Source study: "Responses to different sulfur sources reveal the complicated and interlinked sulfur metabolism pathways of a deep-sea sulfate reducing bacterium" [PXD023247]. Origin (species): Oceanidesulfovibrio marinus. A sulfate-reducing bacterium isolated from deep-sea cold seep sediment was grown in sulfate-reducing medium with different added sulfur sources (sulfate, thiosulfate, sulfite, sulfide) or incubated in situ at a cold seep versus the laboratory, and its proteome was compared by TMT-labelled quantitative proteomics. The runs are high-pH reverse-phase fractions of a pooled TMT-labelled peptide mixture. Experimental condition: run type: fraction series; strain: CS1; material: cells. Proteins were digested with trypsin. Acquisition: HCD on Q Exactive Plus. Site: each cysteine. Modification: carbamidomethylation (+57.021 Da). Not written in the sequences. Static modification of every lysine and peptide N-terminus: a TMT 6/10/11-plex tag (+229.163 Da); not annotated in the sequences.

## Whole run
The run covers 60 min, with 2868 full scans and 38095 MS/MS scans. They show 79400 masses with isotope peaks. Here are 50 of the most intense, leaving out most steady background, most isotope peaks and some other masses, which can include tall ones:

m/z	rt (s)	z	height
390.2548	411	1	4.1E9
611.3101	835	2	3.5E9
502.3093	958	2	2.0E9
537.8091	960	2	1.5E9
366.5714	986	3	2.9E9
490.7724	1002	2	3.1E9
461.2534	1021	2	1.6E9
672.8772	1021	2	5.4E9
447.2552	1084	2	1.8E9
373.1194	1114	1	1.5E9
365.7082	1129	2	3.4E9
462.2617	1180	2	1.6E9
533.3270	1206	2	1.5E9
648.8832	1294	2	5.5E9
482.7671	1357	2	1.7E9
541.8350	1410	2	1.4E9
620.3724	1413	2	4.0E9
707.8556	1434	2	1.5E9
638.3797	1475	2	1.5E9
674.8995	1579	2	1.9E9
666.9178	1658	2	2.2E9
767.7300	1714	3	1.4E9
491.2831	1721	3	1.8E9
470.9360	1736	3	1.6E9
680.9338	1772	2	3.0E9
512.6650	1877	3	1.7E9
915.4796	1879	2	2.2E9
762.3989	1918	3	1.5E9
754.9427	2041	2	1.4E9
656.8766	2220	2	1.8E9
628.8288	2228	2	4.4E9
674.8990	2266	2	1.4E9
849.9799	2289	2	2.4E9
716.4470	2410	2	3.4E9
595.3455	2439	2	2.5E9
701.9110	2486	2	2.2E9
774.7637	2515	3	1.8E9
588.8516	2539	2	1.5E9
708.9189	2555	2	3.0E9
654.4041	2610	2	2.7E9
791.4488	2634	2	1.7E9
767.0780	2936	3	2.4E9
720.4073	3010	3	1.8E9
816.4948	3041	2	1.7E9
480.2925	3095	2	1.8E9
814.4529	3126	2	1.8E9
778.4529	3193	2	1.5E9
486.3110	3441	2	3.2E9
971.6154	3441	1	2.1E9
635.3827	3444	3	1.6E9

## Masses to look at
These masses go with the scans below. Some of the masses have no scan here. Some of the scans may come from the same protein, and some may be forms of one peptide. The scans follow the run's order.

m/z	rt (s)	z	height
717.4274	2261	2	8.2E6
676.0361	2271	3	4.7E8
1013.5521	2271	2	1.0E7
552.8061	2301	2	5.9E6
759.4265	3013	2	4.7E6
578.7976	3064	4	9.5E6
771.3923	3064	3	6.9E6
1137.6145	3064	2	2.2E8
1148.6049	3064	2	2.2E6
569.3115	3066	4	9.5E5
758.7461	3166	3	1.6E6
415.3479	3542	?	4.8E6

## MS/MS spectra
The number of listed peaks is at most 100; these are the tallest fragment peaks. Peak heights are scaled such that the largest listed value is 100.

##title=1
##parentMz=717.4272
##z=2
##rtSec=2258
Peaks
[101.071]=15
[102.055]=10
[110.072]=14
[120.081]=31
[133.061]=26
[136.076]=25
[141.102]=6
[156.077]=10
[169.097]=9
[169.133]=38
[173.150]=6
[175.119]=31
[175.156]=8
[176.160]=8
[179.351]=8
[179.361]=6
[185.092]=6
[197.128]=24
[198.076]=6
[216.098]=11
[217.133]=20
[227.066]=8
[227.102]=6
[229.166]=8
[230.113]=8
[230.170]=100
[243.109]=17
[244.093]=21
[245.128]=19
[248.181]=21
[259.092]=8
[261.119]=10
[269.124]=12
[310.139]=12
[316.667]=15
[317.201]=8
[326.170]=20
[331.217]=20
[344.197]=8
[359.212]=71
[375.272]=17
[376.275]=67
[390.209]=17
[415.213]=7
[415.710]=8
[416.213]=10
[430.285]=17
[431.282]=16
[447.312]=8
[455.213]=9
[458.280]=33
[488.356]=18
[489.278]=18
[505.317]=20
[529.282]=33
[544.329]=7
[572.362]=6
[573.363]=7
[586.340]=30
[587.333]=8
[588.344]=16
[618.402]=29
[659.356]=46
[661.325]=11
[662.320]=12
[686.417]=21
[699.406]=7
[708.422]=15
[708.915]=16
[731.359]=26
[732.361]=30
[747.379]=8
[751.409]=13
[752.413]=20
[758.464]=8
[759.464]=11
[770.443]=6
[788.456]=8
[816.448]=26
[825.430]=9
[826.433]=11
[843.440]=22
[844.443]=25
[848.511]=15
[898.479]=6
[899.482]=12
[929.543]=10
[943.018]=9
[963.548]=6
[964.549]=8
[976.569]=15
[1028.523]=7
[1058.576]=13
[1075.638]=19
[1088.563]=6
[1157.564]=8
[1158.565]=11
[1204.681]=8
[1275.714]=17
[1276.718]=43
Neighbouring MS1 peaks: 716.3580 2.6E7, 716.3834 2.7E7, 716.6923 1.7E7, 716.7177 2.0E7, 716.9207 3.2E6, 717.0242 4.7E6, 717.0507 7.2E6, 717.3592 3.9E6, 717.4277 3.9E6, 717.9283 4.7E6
Assignment: EVQMVLQ[Deamidated]K
Conf.: 99%
Source protein: ATP synthase subunit beta (atpD, A0A6P1ZNR4)
Explained peaks:
376.28: y1
505.32: y2
618.40: y3
848.51: y5
976.57: y6
1075.64: y7
359.21: b1
458.28: b2
586.34: b3
816.45: b5
1058.58: b7
331.22: a1
430.29: a2
788.46: a5
708.42: prec-H2O 2+
708.92: prec-NH3 2+
101.07: Q immonium
102.06: E immonium
230.17: intact tag

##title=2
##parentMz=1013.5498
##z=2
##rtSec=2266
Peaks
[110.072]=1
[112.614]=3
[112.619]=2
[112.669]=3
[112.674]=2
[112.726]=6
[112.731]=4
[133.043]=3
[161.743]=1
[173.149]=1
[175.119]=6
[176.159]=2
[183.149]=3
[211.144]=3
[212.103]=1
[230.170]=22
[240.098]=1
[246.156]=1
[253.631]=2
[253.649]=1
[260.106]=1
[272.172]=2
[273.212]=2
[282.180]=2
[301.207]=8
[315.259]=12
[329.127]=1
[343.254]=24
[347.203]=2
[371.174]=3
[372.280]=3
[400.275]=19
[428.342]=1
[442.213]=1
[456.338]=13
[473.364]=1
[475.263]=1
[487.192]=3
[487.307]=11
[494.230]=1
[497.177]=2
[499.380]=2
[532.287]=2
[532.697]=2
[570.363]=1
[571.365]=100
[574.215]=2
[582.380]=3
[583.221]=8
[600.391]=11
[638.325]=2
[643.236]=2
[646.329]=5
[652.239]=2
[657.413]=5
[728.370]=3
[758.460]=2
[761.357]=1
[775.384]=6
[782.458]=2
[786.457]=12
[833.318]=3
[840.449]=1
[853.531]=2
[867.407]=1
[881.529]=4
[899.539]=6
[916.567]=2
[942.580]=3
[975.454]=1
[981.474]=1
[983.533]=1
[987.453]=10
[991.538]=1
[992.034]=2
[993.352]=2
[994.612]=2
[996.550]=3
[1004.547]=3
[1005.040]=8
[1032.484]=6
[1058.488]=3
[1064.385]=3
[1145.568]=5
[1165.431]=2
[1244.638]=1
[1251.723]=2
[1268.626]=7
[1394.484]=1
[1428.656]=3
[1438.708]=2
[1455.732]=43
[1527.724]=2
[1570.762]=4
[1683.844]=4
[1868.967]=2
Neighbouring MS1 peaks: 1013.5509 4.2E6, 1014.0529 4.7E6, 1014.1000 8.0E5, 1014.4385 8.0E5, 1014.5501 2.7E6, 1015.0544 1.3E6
Assignment: ILDPNVLGAEHYQTAR
Conf.: 99%
Source protein: ATP synthase subunit beta (atpD, A0A6P1ZNR4)
Explained peaks:
175.12: y1
246.16: y2
347.20: y3
475.26: y4
638.33: y5
775.38: y6
975.45: y8
1032.48: y9
1145.57: y10
1244.64: y11
1455.73: y13
728.37: y13 2+
1570.76: y14
1683.84: y15
343.25: b1
456.34: b2
571.37: b3
782.46: b5
881.53: b6
994.61: b7
1251.72: b10
840.45: b13 2+
1438.71: y13-NH3
315.26: a1
428.34: a2
853.53: a6
1004.55: prec-H2O 2+
1005.04: prec-NH3 2+
212.10: internal PN
110.07: H immonium
230.17: intact tag

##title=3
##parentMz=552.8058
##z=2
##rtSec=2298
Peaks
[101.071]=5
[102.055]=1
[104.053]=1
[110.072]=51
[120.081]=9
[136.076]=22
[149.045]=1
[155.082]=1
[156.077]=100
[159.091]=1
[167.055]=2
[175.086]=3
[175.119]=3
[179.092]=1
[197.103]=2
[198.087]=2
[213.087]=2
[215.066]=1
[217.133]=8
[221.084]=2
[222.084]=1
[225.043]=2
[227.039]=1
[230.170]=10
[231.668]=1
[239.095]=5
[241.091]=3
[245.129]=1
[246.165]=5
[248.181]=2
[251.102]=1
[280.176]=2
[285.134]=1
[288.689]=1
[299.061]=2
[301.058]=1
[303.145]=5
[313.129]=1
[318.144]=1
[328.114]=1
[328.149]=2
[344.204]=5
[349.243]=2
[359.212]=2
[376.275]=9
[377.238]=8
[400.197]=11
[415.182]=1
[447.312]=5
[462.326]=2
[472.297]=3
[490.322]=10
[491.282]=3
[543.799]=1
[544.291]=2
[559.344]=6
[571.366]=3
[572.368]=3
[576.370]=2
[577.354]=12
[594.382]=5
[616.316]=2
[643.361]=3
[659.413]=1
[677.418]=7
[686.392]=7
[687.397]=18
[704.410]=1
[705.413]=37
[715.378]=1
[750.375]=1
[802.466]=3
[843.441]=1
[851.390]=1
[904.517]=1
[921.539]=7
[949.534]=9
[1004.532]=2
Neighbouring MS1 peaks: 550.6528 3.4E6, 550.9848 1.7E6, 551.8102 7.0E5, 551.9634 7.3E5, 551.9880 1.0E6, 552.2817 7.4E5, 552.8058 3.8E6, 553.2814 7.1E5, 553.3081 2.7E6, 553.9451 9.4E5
Assignment: FLSQPFH
Conf.: 98%
Source protein: ATP synthase subunit beta (atpD, A0A6P1ZNR4)
Explained peaks:
156.08: y1
303.15: y2
400.20: y3
377.24: b1
490.32: b2
577.35: b3
705.41: b4
802.47: b5
949.53: b6
285.13: y2-H2O
559.34: b3-H2O
687.40: b4-H2O
349.24: a1
462.33: a2
677.42: a4
921.54: a6
543.80: prec-H2O 2+
544.29: prec-NH3 2+
217.13: internal PF-CO
245.13: internal PF
101.07: Q immonium
110.07: H immonium
120.08: F immonium
230.17: intact tag

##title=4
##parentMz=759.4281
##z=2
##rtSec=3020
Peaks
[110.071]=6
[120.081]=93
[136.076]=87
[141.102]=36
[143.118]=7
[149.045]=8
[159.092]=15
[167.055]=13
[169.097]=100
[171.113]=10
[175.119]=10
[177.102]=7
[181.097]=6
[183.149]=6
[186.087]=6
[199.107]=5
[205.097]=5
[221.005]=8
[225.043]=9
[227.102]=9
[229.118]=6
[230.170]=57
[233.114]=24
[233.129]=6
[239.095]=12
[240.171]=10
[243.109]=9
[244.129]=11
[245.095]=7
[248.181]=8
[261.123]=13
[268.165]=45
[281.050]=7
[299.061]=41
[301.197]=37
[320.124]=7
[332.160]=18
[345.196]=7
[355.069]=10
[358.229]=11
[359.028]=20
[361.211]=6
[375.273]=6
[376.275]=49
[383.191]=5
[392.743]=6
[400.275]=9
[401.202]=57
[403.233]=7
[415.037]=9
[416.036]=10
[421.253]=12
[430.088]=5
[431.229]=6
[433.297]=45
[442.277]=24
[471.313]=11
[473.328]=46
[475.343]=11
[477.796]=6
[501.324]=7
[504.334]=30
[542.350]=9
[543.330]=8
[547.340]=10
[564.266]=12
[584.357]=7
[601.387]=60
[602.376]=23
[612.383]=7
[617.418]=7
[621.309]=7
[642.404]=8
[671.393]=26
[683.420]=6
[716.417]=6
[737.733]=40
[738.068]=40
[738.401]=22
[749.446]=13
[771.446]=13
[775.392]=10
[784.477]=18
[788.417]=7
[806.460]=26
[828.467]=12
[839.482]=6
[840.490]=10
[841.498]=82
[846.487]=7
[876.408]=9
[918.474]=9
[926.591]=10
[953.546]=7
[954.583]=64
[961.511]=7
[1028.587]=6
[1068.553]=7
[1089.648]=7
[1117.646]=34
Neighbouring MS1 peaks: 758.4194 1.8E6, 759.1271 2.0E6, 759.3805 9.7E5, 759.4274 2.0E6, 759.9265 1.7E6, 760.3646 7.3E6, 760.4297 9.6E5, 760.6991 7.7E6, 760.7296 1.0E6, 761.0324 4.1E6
Assignment: QIAELGIYPAVD
Conf.: 99%
Source protein: ATP synthase subunit beta (atpD, A0A6P1ZNR4)
Explained peaks:
233.11: y2
401.20: y4
564.27: y5
358.23: b1
471.31: b2
542.35: b3
671.39: b4
784.48: b5
841.50: b6
954.58: b7
1117.65: b8
383.19: y4-H2O
926.59: a7
1089.65: a8
268.17: internal PAV
332.16: internal YPA
431.23: internal GIYP
136.08: Y immonium
230.17: intact tag

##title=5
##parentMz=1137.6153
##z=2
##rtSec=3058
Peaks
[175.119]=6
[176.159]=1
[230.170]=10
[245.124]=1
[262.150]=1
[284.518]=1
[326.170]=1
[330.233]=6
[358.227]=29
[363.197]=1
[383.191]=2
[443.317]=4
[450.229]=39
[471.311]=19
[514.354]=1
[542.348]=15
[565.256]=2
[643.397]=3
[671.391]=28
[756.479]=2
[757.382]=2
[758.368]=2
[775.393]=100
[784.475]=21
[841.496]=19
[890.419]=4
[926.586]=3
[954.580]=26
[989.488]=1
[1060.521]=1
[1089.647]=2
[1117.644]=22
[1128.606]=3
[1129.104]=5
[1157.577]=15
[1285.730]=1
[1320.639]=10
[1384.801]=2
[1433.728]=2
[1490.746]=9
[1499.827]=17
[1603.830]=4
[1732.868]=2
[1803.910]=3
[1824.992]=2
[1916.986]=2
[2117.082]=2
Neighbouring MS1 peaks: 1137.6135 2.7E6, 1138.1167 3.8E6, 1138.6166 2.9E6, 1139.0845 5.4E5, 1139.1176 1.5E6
Compared with scan 4, the neutral mass is about 756.37 Da heavier. The peaks in common include that scan's b1, b2, b3, b4, b5, b6, b7 and b8. Moved by the same mass: scan 4's y2 to 989.49 (y9 here), y4 to 1157.58 (y11 here), y5 to 1320.64 (y12 here).
Assignment: QIAELGIYPAVDPLDSTSR
Conf.: 99%
Source protein: ATP synthase subunit beta (atpD, A0A6P1ZNR4)
Explained peaks:
175.12: y1
262.15: y2
363.20: y3
450.23: y4
565.26: y5
775.39: y7
890.42: y8
989.49: y9
1060.52: y10
1157.58: y11
1320.64: y12
1433.73: y13
1490.75: y14
1603.83: y15
1732.87: y16
1803.91: y17
1916.99: y18
358.23: b1
471.31: b2
542.35: b3
671.39: b4
784.48: b5
841.50: b6
954.58: b7
1117.64: b8
1285.73: b10
1384.80: b11
1499.83: b12
1824.99: b15
245.12: y2-NH3
757.38: y7-H2O
758.37: y7-NH3
330.23: a1
443.32: a2
514.35: a3
643.40: a4
756.48: a5
926.59: a7
1089.65: a8
1128.61: prec-H2O 2+
1129.10: prec-NH3 2+
326.17: internal DPL
383.19: internal PAVD
230.17: intact tag

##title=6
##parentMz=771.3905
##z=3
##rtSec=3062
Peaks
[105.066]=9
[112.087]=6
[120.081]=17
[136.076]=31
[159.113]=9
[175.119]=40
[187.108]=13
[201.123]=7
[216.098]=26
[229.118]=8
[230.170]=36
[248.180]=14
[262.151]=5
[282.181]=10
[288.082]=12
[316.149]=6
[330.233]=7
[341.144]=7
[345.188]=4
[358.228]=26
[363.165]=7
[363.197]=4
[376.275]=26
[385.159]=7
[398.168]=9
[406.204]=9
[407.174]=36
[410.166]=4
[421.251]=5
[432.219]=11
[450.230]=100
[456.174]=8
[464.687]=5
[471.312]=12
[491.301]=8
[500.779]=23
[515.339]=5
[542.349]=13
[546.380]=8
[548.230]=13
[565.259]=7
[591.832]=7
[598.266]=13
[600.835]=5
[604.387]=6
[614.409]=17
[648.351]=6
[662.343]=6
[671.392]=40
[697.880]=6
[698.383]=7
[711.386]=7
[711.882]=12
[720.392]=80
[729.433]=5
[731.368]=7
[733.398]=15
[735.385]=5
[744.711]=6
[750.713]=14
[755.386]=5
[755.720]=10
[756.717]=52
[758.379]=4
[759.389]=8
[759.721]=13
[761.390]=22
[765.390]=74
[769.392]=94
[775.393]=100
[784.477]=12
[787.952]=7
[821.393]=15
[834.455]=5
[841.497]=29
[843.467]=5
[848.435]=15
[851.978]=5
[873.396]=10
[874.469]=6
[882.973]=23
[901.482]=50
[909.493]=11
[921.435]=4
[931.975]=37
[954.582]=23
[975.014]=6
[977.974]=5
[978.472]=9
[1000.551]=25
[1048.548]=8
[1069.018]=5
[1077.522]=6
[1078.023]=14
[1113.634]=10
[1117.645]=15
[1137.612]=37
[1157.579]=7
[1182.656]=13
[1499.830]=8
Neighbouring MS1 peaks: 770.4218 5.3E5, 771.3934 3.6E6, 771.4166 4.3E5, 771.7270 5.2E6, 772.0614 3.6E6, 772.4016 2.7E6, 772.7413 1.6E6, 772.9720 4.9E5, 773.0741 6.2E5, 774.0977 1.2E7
Relative to scan 5, the neutral mass is about 37.93 Da heavier. The peaks in common include scan 5's b7, b8, y1, y2, y3, y4, y5 and y7.
Assignment: QIAELGIYPAVDPLDSTSR + a calcium ion in place of two protons (+37.947 Da) (site open)
Conf.: 90%
Source protein: ATP synthase subunit beta (atpD, A0A6P1ZNR4)
Explained peaks:
175.12: y1
262.15: y2
363.20: y3
450.23: y4
565.26: y5
775.39: y7
464.69: y8 2+
598.27: y11 2+
821.39: y15 2+
921.44: y17 2+
977.97: y18 2+
358.23: b1
471.31: b2
542.35: b3
671.39: b4
784.48: b5
841.50: b6
954.58: b7
1117.65: b8
345.19: y3-H2O
432.22: y4-H2O
548.23: y5-NH3
456.17: y8-NH3 2+
330.23: a1
765.39: prec-H2O 3+
316.15: internal LDS
112.09: R-NH3 immonium
136.08: Y immonium
230.17: intact tag
978.47: y18 2+ iso1

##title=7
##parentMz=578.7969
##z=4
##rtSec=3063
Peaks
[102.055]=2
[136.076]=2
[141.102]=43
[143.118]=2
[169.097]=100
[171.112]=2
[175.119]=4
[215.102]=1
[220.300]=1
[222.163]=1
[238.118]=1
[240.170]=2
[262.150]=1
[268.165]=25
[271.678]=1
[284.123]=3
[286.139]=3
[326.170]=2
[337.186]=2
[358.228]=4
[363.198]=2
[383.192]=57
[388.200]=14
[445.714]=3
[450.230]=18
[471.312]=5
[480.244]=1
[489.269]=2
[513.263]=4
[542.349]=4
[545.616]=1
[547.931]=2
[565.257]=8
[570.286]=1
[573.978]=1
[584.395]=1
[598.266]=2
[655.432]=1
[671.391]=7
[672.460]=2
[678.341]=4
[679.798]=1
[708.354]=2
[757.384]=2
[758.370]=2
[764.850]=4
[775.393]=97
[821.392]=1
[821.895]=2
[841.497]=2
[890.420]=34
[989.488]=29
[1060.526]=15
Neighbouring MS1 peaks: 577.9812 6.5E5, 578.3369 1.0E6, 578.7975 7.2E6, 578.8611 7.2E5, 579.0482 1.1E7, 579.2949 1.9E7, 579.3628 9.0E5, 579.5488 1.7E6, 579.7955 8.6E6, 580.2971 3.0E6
The same neutral mass and time as scan 6, whose b6, y2, y3, y4, y5, y7, y11 2+ and y15 2+ recur. So this is probably the same peptide, though this scan can't settle it alone.
Assignment: no confident match

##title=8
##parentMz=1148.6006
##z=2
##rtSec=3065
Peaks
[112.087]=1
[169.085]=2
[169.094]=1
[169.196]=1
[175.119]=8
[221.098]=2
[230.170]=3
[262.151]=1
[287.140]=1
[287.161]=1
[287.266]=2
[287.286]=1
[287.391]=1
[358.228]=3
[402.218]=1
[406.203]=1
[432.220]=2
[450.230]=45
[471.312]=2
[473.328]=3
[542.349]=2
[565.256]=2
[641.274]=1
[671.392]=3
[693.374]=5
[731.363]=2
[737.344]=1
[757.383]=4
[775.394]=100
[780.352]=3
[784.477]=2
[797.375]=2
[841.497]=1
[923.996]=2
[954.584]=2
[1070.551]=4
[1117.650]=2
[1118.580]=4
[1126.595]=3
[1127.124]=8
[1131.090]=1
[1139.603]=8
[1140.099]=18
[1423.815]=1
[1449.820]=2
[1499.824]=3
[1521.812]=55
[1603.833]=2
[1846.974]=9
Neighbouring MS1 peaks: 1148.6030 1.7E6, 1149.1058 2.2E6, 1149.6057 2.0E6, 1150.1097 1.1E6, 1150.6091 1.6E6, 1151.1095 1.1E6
Assignment: no confident match

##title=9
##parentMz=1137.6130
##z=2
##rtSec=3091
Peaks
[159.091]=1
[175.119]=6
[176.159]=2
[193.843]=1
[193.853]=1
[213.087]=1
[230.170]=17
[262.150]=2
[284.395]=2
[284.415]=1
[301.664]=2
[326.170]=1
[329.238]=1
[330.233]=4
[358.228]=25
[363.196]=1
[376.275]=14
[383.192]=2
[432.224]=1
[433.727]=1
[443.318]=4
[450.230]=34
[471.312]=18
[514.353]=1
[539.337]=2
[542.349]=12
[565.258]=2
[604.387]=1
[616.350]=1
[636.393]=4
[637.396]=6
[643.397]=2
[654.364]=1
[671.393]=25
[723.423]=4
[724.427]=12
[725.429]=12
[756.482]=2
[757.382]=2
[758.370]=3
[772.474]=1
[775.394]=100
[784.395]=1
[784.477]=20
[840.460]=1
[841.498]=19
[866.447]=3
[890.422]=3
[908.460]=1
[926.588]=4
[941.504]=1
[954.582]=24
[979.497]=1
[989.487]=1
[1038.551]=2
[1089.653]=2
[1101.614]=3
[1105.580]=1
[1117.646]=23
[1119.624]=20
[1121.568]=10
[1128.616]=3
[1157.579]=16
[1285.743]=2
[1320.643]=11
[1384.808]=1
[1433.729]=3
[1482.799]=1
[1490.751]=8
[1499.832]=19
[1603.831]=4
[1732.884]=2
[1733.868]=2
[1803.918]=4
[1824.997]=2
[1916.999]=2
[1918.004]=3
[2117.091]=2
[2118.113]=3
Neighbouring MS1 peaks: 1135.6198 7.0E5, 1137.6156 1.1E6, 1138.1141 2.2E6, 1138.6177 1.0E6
Same precursor as scan 5. Shared peaks include scan 5's y11, y12, y13, y14, y15, y16, y17 and y18.
Assignment: QIAELGIYPAVDPLDSTSR
Conf.: 99%
Source protein: ATP synthase subunit beta (atpD, A0A6P1ZNR4)
Explained peaks:
175.12: y1
262.15: y2
363.20: y3
450.23: y4
565.26: y5
775.39: y7
890.42: y8
989.49: y9
1157.58: y11
1320.64: y12
1433.73: y13
1490.75: y14
1603.83: y15
1732.88: y16
1803.92: y17
1917.00: y18
358.23: b1
471.31: b2
542.35: b3
671.39: b4
784.48: b5
841.50: b6
954.58: b7
1117.65: b8
1285.74: b10
1384.81: b11
1499.83: b12
1825.00: b15
432.22: y4-H2O
757.38: y7-H2O
758.37: y7-NH3
654.36: b4-NH3
1482.80: b12-NH3
330.23: a1
443.32: a2
514.35: a3
643.40: a4
756.48: a5
926.59: a7
1089.65: a8
1128.62: prec-H2O 2+
213.09: internal DP
326.17: internal DPL
383.19: internal PAVD
230.17: intact tag
1918.00: y18 iso1

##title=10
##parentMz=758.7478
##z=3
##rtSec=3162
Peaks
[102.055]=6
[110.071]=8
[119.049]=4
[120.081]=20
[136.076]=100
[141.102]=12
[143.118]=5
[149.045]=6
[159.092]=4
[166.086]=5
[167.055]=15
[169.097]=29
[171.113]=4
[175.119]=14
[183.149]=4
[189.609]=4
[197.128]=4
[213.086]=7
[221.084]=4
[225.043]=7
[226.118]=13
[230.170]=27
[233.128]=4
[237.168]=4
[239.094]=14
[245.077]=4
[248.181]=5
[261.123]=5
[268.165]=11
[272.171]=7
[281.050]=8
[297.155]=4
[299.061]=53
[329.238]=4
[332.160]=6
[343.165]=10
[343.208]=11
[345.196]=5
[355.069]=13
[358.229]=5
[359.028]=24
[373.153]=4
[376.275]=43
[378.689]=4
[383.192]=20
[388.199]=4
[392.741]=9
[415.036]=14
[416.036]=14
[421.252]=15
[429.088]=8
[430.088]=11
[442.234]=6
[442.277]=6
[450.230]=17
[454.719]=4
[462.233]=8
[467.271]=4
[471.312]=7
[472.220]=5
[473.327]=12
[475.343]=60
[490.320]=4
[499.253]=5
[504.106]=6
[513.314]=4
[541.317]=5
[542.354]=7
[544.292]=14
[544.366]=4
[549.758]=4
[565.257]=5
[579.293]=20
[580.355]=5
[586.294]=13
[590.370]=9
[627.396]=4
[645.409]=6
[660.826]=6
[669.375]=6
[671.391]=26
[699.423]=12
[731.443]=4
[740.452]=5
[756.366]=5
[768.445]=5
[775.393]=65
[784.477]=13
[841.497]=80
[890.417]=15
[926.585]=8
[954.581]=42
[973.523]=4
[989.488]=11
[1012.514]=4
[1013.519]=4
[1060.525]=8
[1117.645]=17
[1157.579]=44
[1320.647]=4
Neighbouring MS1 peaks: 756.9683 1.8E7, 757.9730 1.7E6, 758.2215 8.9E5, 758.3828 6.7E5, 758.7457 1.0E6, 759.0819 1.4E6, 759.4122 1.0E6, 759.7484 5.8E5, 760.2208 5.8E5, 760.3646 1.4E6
Same neutral mass as scan 5, at another charge, but 2 min later. The peaks in common include that scan's y4, y5, y7, y8, y9, y10, y11 and y12.
Assignment: QIAELGIYPAVDPLDSTSR
Conf.: 99%
Source protein: ATP synthase subunit beta (atpD, A0A6P1ZNR4)
Explained peaks:
175.12: y1
450.23: y4
565.26: y5
775.39: y7
388.20: y7 2+
890.42: y8
989.49: y9
1060.53: y10
1157.58: y11
579.29: y11 2+
1320.65: y12
660.83: y12 2+
358.23: b1
471.31: b2
542.35: b3
671.39: b4
784.48: b5
841.50: b6
954.58: b7
1117.65: b8
926.59: a7
268.17: internal PAV
332.16: internal YPA
383.19: internal PAVD
102.06: E immonium
136.08: Y immonium
230.17: intact tag

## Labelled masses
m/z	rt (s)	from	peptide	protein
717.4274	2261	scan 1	EVQMVLQ[Deamidated]K	atpD
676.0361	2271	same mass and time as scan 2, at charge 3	ILDPNVLGAEHYQTAR	atpD
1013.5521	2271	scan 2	ILDPNVLGAEHYQTAR	atpD
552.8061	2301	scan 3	FLSQPFH	atpD
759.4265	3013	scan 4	QIAELGIYPAVD	atpD
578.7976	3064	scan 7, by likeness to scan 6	QIAELGIYPAVDPLDSTSR with a calcium ion in place of two protons (+37.947 Da); the site is not settled	atpD
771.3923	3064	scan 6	QIAELGIYPAVDPLDSTSR and a calcium ion in place of two protons (+37.947 Da), position not fixed by the fragments	atpD
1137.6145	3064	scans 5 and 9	QIAELGIYPAVDPLDSTSR	atpD
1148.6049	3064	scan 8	unknown	-
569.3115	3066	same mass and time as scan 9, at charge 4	QIAELGIYPAVDPLDSTSR	atpD
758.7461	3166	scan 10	QIAELGIYPAVDPLDSTSR	atpD
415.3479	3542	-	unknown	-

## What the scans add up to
- Scans 1, 2, 3, 4, 5, 6, 9 and 10: 5 peptides of ATP synthase subunit beta (atpD, A0A6P1ZNR4). These scans cover residues 332-374 and 407-413 of its 471 residues.